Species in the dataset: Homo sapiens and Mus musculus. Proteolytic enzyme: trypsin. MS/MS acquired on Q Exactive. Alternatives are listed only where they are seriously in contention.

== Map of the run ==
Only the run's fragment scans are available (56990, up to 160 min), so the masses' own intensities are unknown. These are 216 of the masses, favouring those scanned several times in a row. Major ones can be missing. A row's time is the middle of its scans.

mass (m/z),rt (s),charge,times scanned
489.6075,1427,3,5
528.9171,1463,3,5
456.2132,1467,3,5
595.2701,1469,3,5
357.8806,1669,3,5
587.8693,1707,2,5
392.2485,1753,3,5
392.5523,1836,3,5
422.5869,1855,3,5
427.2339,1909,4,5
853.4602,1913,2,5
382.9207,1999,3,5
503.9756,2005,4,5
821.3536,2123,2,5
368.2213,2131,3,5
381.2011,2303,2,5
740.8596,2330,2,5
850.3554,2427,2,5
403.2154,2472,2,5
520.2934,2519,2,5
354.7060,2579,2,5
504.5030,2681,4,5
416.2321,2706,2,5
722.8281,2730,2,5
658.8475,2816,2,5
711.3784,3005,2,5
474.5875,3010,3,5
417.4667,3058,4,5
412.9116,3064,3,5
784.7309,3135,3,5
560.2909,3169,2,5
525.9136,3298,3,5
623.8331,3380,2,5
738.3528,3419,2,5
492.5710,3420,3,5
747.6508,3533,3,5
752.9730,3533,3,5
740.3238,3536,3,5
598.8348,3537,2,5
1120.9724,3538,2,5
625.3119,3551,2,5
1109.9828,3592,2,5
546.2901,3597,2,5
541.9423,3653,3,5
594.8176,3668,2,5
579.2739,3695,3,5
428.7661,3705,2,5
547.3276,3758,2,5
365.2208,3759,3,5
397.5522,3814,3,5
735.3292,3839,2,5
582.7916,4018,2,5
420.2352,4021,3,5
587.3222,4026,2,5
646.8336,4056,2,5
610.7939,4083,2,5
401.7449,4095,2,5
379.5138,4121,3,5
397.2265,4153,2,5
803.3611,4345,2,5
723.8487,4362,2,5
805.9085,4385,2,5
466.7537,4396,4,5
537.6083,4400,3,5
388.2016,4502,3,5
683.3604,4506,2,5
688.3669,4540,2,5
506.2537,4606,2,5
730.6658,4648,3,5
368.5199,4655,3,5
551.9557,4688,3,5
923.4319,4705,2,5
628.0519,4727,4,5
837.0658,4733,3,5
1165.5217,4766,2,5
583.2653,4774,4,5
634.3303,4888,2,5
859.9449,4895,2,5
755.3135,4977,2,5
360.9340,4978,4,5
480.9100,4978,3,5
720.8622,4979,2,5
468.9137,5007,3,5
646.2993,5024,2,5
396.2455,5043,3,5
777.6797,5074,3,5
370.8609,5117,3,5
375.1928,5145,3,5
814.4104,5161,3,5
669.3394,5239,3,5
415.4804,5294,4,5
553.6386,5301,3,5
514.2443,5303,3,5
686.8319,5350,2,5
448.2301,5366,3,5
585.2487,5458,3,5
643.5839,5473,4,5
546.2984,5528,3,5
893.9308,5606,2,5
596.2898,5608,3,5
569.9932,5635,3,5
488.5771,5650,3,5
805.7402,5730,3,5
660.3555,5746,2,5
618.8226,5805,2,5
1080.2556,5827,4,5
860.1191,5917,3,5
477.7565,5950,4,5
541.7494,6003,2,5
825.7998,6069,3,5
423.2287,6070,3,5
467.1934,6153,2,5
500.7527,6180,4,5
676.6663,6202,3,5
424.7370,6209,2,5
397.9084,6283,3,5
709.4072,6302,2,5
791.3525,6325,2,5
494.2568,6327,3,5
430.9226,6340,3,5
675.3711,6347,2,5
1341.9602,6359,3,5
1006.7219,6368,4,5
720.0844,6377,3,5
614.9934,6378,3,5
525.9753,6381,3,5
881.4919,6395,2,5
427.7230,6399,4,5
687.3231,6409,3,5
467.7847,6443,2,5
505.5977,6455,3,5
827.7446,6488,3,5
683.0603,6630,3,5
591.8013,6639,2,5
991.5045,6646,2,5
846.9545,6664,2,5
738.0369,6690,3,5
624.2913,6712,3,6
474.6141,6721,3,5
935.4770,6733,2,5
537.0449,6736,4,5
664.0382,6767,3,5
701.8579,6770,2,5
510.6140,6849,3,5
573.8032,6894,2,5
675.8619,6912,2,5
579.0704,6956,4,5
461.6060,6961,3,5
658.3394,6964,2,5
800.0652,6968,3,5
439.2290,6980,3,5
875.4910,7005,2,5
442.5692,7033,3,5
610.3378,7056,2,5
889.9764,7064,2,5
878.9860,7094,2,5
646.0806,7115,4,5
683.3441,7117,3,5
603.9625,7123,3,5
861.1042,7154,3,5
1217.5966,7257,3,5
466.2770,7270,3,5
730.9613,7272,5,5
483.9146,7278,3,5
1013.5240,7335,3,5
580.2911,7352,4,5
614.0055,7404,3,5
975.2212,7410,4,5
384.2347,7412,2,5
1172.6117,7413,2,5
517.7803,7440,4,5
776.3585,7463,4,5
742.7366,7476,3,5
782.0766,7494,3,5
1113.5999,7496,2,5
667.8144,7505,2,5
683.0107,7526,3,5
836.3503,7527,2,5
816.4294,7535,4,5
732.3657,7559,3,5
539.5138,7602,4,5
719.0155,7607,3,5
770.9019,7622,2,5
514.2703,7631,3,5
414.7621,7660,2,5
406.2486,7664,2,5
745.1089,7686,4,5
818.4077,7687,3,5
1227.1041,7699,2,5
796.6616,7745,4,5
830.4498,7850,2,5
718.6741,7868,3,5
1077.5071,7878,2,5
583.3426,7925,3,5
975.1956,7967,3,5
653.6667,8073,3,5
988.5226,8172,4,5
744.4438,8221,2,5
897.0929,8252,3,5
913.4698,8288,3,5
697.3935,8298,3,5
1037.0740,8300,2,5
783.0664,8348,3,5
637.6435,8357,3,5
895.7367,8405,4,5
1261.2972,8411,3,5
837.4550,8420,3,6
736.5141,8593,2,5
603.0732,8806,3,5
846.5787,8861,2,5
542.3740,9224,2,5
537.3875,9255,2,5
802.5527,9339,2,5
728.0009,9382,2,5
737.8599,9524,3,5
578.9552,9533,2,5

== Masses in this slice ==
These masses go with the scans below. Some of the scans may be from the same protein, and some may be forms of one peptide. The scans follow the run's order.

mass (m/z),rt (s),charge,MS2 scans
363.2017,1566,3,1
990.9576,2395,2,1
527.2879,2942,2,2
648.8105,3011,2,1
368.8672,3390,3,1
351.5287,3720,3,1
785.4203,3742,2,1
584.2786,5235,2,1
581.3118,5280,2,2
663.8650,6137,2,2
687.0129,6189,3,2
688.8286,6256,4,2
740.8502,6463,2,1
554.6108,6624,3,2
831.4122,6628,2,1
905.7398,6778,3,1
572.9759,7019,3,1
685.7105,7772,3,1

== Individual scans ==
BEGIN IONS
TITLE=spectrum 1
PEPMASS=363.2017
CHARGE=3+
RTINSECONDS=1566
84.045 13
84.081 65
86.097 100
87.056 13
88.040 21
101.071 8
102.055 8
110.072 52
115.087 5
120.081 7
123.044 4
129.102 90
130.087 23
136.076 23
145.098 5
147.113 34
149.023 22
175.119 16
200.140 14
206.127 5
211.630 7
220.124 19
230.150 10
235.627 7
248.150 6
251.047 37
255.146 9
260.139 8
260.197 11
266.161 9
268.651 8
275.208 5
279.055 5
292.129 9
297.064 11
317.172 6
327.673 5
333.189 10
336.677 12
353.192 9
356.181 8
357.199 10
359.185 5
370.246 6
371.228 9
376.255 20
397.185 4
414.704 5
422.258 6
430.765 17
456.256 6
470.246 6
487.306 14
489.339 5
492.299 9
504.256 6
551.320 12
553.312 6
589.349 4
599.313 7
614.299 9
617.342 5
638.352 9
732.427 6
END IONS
Rank 1: HKSPSYQIK (prob. 99%)
Fragment annotation:
86.10	L/I immonium
129.10	y1-H2O
84.08	K-NH3 immonium
110.07	H immonium
147.11	y1
130.09	y1-NH3
136.08	Y immonium
84.05	Q-NH3 immonium
551.32	y4
260.20	y2
357.20	parent-H2O+++
266.16	b2
353.19	b3
638.35	y5
371.23	y3-NH3
260.14	b5-H2O++
101.07	Q immonium
370.25	y3-H2O
248.15	b2-H2O
414.70	b7++
Further peaks fit a co-eluting peptide: NLKNEITKK/3 at m/z 363.22, with y2 275.21, y3 376.26, y4 489.34, b5 599.31, y6 732.43

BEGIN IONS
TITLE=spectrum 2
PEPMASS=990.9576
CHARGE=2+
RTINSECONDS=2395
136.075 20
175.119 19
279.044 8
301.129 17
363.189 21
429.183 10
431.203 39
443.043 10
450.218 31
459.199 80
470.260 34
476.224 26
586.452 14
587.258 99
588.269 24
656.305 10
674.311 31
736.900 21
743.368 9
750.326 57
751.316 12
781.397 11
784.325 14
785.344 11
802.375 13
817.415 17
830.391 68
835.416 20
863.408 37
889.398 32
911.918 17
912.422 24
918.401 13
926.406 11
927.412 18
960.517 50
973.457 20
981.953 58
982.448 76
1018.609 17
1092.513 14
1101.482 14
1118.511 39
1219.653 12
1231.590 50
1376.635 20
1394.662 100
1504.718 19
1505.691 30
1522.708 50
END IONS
Rank 1: SAYHQYLQTSQSHSSEK (prob. 99%)
Fragment annotation:
1394.66	y12
587.26	b5
459.20	b4
982.45	parent-NH3++
830.39	y14++
981.95	parent-H2O++
750.33	b6
1522.71	y13
1231.59	y11
1118.51	y10
431.20	a4
863.41	b7
889.40	y8
450.22	y4
674.31	y6
1505.69	y13-NH3
912.42	y15++ iso1
363.19	y3
1376.64	b12-H2O
835.42	a7
136.08	Y immonium
973.46	b8-H2O
1504.72	y13-H2O
911.92	y15++
301.13	internal-YH
1092.51	b9
1101.48	y10-NH3
802.38	y7
785.34	y7-NH3
656.31	y6-H2O

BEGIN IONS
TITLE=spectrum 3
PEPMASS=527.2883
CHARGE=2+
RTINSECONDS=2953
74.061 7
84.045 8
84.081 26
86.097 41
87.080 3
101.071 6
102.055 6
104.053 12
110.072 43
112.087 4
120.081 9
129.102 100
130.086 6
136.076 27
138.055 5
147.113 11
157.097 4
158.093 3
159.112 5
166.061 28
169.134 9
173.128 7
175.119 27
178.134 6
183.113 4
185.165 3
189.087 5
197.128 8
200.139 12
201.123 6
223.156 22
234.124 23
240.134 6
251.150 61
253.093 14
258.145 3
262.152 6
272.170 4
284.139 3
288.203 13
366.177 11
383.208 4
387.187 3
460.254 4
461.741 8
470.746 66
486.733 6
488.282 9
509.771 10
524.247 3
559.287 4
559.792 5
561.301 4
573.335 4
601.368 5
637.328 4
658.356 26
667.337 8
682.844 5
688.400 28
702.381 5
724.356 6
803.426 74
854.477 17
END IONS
Rank 1: LHDSLAIER (prob. 99%)
Fragment annotation:
803.43	y7
470.75	y8++
251.15	b2
110.07	H immonium
86.10	L/I immonium
688.40	y6
175.12	y1
223.16	a2
253.09	internal-HD
366.18	b3
488.28	y4
461.74	y8-H2O++
84.05	E-H2O immonium
173.13	internal-SL-CO
102.06	E immonium
201.12	internal-SL
601.37	y5
112.09	R-NH3 immonium
183.11	internal-SL-H2O
637.33	b6
158.09	y1-NH3
387.19	internal-DSLA

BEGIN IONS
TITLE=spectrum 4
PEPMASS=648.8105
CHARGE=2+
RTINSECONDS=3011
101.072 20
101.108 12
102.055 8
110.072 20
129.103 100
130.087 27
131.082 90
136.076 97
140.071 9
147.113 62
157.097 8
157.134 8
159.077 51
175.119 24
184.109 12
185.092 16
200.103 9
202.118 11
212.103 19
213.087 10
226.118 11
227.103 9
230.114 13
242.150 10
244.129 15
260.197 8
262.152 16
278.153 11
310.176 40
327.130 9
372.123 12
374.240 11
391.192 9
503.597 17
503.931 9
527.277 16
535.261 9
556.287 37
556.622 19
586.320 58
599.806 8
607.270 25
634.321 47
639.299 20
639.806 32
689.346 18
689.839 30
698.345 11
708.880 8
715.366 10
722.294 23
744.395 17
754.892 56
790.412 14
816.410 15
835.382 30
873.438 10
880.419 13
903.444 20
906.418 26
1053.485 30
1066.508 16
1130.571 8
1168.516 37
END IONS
Rank 1: KDFALDSEESR (prob. 90%)
Fragment annotation:
1168.52	y10
639.81	parent-H2O++
1053.49	y9
835.38	y7
906.42	b8
607.27	y5
175.12	y1
722.29	y6
262.15	y2
244.13	b2
101.11	a1
226.12	b2-H2O
227.10	b2-NH3
102.06	E immonium

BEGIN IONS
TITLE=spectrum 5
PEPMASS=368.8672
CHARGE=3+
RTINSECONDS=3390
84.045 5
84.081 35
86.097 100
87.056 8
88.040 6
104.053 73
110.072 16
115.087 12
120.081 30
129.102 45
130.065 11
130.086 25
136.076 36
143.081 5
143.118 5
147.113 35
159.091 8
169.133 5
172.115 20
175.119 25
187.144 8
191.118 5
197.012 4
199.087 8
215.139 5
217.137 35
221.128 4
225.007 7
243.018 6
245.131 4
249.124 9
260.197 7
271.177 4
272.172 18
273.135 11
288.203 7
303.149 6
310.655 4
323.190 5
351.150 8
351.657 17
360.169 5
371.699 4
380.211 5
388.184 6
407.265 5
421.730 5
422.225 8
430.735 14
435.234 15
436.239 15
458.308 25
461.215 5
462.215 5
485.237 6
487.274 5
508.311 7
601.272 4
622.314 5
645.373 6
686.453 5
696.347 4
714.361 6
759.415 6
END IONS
Rank 1: MLTNHTFIK (prob. 99%)
Fragment annotation:
86.10	L/I immonium
104.05	M immonium
129.10	y1-H2O
217.14	a2
147.11	y1
84.08	K-NH3 immonium
120.08	F immonium
130.09	y1-NH3
110.07	H immonium
430.74	y7++
249.12	internal-TF
187.14	internal-LT-CO
87.06	N immonium
422.23	y7-NH3++
260.20	y2
508.31	y4
759.42	y6
645.37	y5
323.19	y5++
487.27	y8++
380.21	y6++
407.27	y3
421.73	y7-H2O++
215.14	internal-LT
245.13	b2
371.70	y6-NH3++
221.13	internal-TF-CO

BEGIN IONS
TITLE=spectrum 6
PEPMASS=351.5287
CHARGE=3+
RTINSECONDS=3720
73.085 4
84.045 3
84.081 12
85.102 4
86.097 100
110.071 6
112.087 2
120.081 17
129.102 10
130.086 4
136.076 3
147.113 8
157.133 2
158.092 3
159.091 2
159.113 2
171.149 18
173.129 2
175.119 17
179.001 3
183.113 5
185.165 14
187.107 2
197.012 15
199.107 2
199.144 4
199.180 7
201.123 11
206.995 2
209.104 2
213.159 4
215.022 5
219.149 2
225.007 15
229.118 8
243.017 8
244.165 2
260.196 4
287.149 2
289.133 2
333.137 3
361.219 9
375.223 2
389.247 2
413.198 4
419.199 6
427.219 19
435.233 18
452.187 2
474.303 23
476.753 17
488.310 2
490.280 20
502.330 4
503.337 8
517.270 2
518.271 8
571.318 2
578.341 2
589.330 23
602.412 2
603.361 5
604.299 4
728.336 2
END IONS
Rank 1: AHDQLLDLK (prob. 90%)
Fragment annotation:
86.10	L/I immonium
84.08	K-NH3 immonium
129.10	y1-H2O
147.11	y1
110.07	H immonium
130.09	y1-NH3
260.20	y2
84.05	Q-NH3 immonium
452.19	b4
375.22	y3
209.10	b2
488.31	y4

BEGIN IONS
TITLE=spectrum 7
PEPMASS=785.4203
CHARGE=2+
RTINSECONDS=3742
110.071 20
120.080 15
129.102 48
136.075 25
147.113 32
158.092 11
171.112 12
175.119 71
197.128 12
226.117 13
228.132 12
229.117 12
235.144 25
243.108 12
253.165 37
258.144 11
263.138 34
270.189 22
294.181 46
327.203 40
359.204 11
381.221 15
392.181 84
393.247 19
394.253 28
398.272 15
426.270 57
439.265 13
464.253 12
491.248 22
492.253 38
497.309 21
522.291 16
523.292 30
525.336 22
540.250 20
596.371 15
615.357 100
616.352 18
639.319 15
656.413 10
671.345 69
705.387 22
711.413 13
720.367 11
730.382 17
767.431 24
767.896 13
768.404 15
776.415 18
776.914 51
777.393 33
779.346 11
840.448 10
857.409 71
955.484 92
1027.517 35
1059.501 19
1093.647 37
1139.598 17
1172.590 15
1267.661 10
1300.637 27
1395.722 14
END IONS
Rank 1: LRQLAEEDLAQQR (prob. 99%)
Fragment annotation:
615.36	y5
955.48	b8
175.12	y1
776.91	parent-NH3++
253.17	b2-NH3
1300.64	y11
270.19	b2
1059.50	y9
776.42	parent-H2O++
1139.60	b10
730.38	y6
381.22	b3-NH3
1172.59	y10
1395.72	b12
711.41	b6
158.09	y1-NH3
720.37	y12-NH3++
1267.66	b11
840.45	b7
Further peaks fit a co-eluting peptide: ADLNQGIGEPQSPSR/2 at m/z 784.89, with y3 359.20, y6 671.35, y8 857.41, y10 1027.52

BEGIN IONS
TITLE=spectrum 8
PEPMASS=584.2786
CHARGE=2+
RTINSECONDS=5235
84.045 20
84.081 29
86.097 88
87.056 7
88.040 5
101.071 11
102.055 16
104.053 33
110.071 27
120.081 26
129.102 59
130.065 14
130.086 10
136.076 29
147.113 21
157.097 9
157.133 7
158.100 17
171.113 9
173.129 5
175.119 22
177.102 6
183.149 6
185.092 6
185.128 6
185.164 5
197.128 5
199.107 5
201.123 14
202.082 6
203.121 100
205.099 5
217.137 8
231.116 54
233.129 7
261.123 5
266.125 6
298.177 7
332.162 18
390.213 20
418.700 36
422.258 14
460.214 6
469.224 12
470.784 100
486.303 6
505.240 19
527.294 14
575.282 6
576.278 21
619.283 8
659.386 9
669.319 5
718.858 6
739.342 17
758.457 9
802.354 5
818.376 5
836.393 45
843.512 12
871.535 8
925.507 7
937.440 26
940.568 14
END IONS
Rank 1: MVTPYAN[Deamidated]GWK (prob. 99%)
Fragment annotation:
203.12	a2
129.10	y1-H2O
231.12	b2
836.39	y7
418.70	y7++
104.05	M immonium
84.08	K-NH3 immonium
136.08	Y immonium
937.44	y8
147.11	y1
576.28	y5
390.21	y3
505.24	y4
332.16	b3
739.34	y6
201.12	internal-VT
469.22	y8++
130.09	y1-NH3
171.11	internal-TP-CO
298.18	internal-VTP
233.13	internal-PY-CO
460.21	y8-H2O++
261.12	internal-PY
173.13	internal-VT-CO
199.11	internal-TP

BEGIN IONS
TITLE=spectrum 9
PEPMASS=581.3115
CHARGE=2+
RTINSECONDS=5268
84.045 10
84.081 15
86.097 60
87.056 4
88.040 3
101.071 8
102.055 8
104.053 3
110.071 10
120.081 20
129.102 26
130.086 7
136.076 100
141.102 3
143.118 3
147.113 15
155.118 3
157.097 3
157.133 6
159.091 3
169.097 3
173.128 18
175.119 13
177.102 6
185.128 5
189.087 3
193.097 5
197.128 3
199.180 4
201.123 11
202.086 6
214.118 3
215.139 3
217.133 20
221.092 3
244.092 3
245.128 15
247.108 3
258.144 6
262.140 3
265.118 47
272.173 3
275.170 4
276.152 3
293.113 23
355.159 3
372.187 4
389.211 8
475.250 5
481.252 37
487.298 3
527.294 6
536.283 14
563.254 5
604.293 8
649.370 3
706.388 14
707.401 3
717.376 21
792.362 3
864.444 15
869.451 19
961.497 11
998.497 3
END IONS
Rank 1: LSPFIENVDK (prob. 99%)
Fragment annotation:
86.10	L/I immonium
481.25	y8++
129.10	y1-H2O
717.38	y6
120.08	F immonium
173.13	a2
147.11	y1
864.44	y7
84.08	K-NH3 immonium
961.50	y8
201.12	b2
84.05	E-H2O immonium
102.06	E immonium
604.29	y5
130.09	y1-NH3
475.25	y4
87.06	N immonium
262.14	y2
88.04	D immonium
Further peaks fit a co-eluting peptide: YEYGIFNQK/2 at m/z 581.28, with y2 275.17, b2 293.11, y3 389.21, y4 536.28, y5 649.37, y6 706.39, y7 869.45, y8 998.50

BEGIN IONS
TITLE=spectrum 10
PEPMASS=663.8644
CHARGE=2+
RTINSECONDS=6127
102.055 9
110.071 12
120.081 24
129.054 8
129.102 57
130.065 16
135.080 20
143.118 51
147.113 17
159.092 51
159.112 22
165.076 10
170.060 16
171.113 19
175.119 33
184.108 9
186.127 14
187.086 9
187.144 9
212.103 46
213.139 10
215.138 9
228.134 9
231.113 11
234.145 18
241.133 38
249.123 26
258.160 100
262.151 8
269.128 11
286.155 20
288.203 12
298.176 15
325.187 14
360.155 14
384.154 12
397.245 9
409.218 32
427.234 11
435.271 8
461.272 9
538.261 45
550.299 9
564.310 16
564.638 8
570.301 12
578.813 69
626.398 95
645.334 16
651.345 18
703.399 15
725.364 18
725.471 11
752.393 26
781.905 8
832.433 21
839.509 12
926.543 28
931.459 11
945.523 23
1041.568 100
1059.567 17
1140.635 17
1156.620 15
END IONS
Rank 1: WVDSNVPQIIR (prob. 99%)
Fragment annotation:
258.16	a2
1041.57	y9
626.40	y5
159.09	W immonium
175.12	y1
926.54	y8
286.16	b2
1140.64	y10
325.19	internal-VPQ
288.20	y2
839.51	y7
725.47	y6
Further peaks fit a co-eluting peptide: AVPNLEELNISK/2 at m/z 663.87, with y1 147.11, b2 171.11, y2 234.15, y4 461.27, y6 703.40, y8 945.52, y9 1059.57, y10 1156.62

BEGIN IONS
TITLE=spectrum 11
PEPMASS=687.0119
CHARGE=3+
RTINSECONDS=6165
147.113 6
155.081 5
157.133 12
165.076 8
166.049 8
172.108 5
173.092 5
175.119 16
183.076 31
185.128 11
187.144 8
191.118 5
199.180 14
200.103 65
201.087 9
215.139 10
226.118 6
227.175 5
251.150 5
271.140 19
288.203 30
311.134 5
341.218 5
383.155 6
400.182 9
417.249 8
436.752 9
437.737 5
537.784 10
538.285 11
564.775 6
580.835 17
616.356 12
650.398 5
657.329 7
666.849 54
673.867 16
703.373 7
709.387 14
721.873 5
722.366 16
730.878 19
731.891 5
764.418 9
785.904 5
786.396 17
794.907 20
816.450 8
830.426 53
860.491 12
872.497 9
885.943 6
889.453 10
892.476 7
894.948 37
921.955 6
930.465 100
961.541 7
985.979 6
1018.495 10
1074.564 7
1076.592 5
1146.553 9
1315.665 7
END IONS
Rank 1: AQAEAQQPTFDALRDELR (prob. 99%)
Fragment annotation:
930.47	y16++
200.10	b2
666.85	y11++
830.43	y14++
894.95	y15++
183.08	b2-NH3
288.20	y2
794.91	y13++
730.88	y12++
271.14	b3
786.40	y13-NH3++
175.12	y1
722.37	y12-NH3++
157.13	internal-AL-CO
185.13	internal-AL
201.09	internal-AE
400.18	b4
436.75	y7++
872.50	y7
417.25	y3
1315.67	y11-NH3
885.94	y15-H2O++
226.12	internal-QP
383.16	b4-NH3
985.98	y17-NH3++
921.96	y16-NH3++
172.11	a2
721.87	y12-H2O++
785.90	y13-H2O++
173.09	internal-AE-CO

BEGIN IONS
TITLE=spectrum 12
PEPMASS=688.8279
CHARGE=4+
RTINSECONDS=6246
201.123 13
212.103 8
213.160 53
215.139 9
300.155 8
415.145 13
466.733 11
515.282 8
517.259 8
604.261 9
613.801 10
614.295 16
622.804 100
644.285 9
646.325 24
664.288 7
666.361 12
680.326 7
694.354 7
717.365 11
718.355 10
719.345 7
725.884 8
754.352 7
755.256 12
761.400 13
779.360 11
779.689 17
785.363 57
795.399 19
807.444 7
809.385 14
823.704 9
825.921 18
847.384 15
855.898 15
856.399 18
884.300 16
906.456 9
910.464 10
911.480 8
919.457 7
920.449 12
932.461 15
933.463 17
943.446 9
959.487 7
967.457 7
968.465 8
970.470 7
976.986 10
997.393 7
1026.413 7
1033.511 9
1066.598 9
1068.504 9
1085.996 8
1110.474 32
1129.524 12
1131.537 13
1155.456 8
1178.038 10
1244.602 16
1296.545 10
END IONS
Rank 1: VLADPSDDTKGFFDPNTHENLTYR (prob. 90%)
Fragment annotation:
622.80	y10++
785.36	y20+++
213.16	b2
795.40	y6
856.40	y14++ iso1
933.46	y7 iso1
614.30	y10-NH3++
1244.60	y10
932.46	y7
847.38	y22+++
855.90	y14++
415.15	internal-DPSD
666.36	y5
466.73	y7++
613.80	y10-H2O++
644.29	internal-PSDDTK
1033.51	y8
215.14	internal-LT
823.70	y21+++
517.26	y8++
212.10	internal-PN
300.16	internal-LAD
970.47	y16++

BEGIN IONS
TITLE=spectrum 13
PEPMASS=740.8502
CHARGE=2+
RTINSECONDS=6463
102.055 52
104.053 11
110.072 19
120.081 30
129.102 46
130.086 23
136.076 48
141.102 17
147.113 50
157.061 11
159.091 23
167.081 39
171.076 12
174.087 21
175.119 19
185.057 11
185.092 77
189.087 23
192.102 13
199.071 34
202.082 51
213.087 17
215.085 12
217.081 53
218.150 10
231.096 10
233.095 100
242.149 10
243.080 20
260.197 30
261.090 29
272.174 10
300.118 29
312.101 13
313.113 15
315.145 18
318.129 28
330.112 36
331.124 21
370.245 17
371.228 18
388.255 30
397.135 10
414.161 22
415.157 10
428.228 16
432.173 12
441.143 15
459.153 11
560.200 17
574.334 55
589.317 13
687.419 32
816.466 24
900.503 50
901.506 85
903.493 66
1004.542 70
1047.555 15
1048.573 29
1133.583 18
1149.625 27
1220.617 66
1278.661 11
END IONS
Rank 1: EMSETSELWQIK (prob. 99%)
Fragment annotation:
233.10	a2
1004.54	y8
903.49	y7
1220.62	y10
574.33	y4
217.08	internal-SE
102.06	a1
147.11	y1
129.10	y1-H2O
330.11	b3-H2O
199.07	internal-SE-H2O
687.42	y5
388.26	y3
260.20	y2
300.12	internal-SET-H2O
261.09	b2
318.13	internal-SET
816.47	y6
189.09	internal-TS
130.09	y1-NH3
159.09	W immonium
243.08	b2-H2O
371.23	y3-NH3
315.15	internal-WQ
1133.58	y9
560.20	b5-H2O
213.09	internal-ET-H2O
370.25	y3-H2O
428.23	internal-LWQ
171.08	internal-TS-H2O
104.05	M immonium
459.15	b4-H2O
242.15	internal-QI
231.10	internal-ET
Further peaks fit a co-eluting peptide: NSETFPTILEEAK/2 at m/z 739.87, with b2 202.08, y2 218.15, b3 331.12, b4 432.17, y5 589.32, y8 900.50

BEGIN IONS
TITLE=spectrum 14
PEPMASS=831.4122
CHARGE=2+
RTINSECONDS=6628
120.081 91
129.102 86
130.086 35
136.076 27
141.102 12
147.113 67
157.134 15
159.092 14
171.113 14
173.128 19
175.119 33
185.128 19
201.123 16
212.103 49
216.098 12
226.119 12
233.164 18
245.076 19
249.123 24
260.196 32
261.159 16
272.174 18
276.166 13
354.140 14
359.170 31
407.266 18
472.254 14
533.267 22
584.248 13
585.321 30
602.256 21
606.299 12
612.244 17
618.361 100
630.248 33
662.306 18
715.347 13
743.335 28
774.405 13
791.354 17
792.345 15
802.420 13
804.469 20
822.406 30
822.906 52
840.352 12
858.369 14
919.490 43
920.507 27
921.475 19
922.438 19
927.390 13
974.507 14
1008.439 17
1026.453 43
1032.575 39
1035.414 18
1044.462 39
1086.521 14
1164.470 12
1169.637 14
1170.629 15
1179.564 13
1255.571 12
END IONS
Rank 1: EFSEHIDSVPNFLK (prob. 99%)
Fragment annotation:
618.36	y5
120.08	F immonium
129.10	y1-H2O
147.11	y1
822.91	parent-NH3++
212.10	internal-PN
919.49	y8
1026.45	b9-H2O
1044.46	b9
1032.58	y9
130.09	y1-NH3
630.25	b5
260.20	y2
359.17	internal-PNF
822.41	parent-H2O++
585.32	y10++
743.34	b6
249.12	a2
602.26	a5
804.47	y7
407.27	y3
233.16	internal-FL-CO
612.24	b5-H2O
261.16	internal-FL
1169.64	y10
354.14	internal-SEH
858.37	b7
472.25	internal-PNFL
715.35	a6
927.39	b8-H2O
840.35	b7-H2O
1255.57	b11

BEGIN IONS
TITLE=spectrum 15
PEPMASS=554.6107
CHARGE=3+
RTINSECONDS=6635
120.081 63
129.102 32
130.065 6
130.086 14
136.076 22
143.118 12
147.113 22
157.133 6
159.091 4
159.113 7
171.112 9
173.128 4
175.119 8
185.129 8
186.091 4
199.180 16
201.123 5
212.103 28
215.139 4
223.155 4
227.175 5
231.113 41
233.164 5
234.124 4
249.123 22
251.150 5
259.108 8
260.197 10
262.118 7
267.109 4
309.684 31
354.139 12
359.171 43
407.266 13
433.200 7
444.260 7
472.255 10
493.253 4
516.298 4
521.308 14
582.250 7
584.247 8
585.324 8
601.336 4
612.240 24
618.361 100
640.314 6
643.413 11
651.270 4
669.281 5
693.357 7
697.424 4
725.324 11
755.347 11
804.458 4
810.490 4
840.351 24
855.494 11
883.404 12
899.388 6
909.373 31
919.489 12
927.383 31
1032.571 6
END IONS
The same neutral mass as scan 14, at another charge and at about the same time. The peaks in common include scan 14's y1, y2, y3, y5, y7, y8, y9 and y10++.
Rank 1: EFSEHIDSVPNFLK (prob. 99%)
Fragment annotation:
618.36	y5
120.08	F immonium
359.17	internal-PNF
129.10	y1-H2O
927.38	b8-H2O
309.68	y5++
212.10	internal-PN
840.35	b7-H2O
612.24	b5-H2O
249.12	a2
147.11	y1
130.09	y1-NH3
521.31	y4
407.27	y3
354.14	internal-SEH
919.49	y8
725.32	b6-H2O
472.26	internal-PNFL
260.20	y2
585.32	y10++
259.11	b2-H2O
693.36	y12++
262.12	internal-NF
1032.57	y9
251.15	internal-HI
234.12	internal-NF-CO
267.11	internal-EH
223.16	internal-HI-CO
601.34	y5-NH3
804.46	y7

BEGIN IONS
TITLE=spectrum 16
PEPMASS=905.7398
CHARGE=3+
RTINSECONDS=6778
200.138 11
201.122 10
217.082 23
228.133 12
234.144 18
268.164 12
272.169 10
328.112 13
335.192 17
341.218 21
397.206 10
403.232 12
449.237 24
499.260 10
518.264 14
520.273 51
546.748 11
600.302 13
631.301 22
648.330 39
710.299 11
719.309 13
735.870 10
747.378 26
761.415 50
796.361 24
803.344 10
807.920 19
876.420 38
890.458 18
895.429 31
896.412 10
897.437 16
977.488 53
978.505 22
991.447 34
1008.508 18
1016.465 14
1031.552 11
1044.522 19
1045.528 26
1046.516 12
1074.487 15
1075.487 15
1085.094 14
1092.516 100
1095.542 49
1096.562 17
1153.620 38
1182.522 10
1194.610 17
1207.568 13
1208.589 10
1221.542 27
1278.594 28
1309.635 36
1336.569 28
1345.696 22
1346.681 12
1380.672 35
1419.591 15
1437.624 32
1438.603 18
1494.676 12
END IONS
Rank 1: LRNDTFEDTEDTWDSELQANTSK (prob. 99%)
Fragment annotation:
977.49	y9
520.27	y5
761.42	y7
648.33	y6
876.42	b7
991.45	b8
1437.62	b12
1278.59	y11
1336.57	b11
1221.54	b10
747.38	b6
449.24	y4
217.08	internal-DT
631.30	y6-NH3
234.14	y2
890.46	y8
335.19	y3
1419.59	b12-H2O
1075.49	b9-H2O iso1
1074.49	b9-H2O
719.31	b12++
1494.68	y13
546.75	b9++
710.30	b12-H2O++
499.26	b4
803.34	b13-H2O++

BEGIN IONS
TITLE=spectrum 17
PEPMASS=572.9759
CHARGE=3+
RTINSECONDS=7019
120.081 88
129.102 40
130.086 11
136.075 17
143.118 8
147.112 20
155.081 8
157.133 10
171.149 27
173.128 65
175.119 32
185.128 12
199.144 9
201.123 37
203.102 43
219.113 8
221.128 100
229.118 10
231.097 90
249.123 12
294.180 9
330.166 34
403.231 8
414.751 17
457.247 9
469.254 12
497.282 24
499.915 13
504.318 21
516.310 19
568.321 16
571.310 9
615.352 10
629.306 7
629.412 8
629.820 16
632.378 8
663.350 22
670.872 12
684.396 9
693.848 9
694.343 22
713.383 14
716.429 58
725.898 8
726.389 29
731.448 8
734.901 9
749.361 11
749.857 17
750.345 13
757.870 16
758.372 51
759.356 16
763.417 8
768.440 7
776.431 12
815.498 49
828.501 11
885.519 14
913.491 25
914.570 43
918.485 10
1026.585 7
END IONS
Rank 1: TFQNSLIHLGLNTMK (prob. 99%)
Fragment annotation:
221.13	a2
120.08	F immonium
129.10	y1-H2O
726.39	y13-NH3++
913.49	y8
663.35	y6
147.11	y1
670.87	y12++
776.43	y7
249.12	b2
130.09	y1-NH3
734.90	y13++
457.25	y8++
725.90	y13-H2O++
1026.59	y9
Further peaks fit a co-eluting peptide: IAKEEIFGPVQPLFK/3 at m/z 572.66, with b2 185.13, y2 294.18, y4 504.32, b5 571.31, y5 632.38, b6 684.40, y6 731.45, y7 828.50, y8 885.52

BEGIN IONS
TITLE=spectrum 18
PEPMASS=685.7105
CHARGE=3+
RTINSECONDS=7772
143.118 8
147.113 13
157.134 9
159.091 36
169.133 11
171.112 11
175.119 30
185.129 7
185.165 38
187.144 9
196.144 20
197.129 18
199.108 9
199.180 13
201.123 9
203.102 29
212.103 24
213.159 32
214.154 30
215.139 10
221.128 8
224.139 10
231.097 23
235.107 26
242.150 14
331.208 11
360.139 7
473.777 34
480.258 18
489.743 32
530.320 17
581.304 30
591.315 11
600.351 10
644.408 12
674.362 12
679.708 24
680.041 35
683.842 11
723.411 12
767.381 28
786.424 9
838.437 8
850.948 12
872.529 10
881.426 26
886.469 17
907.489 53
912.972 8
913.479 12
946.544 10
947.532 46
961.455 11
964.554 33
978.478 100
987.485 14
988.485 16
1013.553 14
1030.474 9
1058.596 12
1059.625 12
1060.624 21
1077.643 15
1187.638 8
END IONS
Rank 1: QILLRPNEIPNWTAFSR (prob. 99%)
Fragment annotation:
978.48	y8
907.49	y15++
947.53	b8-NH3
159.09	W immonium
680.04	parent-H2O+++ iso1
473.78	b8-H2O++
964.55	b8
489.74	y8++
214.15	a2
175.12	y1
581.30	y5
767.38	y6
881.43	y7
235.11	internal-FS
212.10	internal-PN
679.71	parent-H2O+++
1060.62	b9-NH3
480.26	y4
530.32	b9-H2O++
1077.64	b9
242.15	b2
1059.63	b9-H2O
850.95	y14++
961.46	y8-NH3
224.14	b2-H2O
946.54	b8-H2O

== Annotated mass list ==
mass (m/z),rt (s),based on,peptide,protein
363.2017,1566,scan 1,HKSPSYQIK,ANAPC1
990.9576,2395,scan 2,SAYHQYLQTSQSHSSEK,CRYBG3
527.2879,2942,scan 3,LHDSLAIER,SPCS2
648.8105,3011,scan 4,KDFALDSEESR,CNOT1
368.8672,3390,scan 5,MLTNHTFIK,MAP2K2
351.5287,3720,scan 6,AHDQLLDLK,CRYBG3
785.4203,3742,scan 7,LRQLAEEDLAQQR,PLEC
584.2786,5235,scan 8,MVTPYAN[Deamidated]GWK,RBFOX2 (or a close relative)
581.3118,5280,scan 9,LSPFIENVDK,CRYBG3
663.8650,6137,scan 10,WVDSNVPQIIR,ANAPC1
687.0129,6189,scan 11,AQAEAQQPTFDALRDELR,PLEC
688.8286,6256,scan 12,VLADPSDDTKGFFDPNTHENLTYR,PLEC
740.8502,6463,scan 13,EMSETSELWQIK,ANAPC1
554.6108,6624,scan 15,EFSEHIDSVPNFLK,CRYBG3
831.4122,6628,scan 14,EFSEHIDSVPNFLK,CRYBG3
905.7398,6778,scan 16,LRNDTFEDTEDTWDSELQANTSK,CRYBG3
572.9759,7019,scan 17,TFQNSLIHLGLNTMK,AFG2A
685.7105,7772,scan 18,QILLRPNEIPNWTAFSR,CRYBG3

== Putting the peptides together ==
- Scans 1, 10 and 13: 3 peptides of Anaphase-promoting complex subunit 1 (ANAPC1, Q9H1A4). These scans cover residues 1345-1353, 1425-1435 and 1804-1815 of its 1944 residues.
- Scans 2, 6, 9, 14, 15, 16 and 18: 6 peptides of Very large A-kinase anchor protein (CRYBG3, Q68DQ2). These scans cover residues 1185-1193, 1320-1342, 2235-2251, 2276-2285, 2495-2508 and 2807-2823 of its 2970 residues.
- Scans 7, 11 and 12: 3 peptides of Plectin (PLEC, Q15149). These scans cover residues 1274-1291, 2430-2442 and 3638-3661 of its 4684 residues.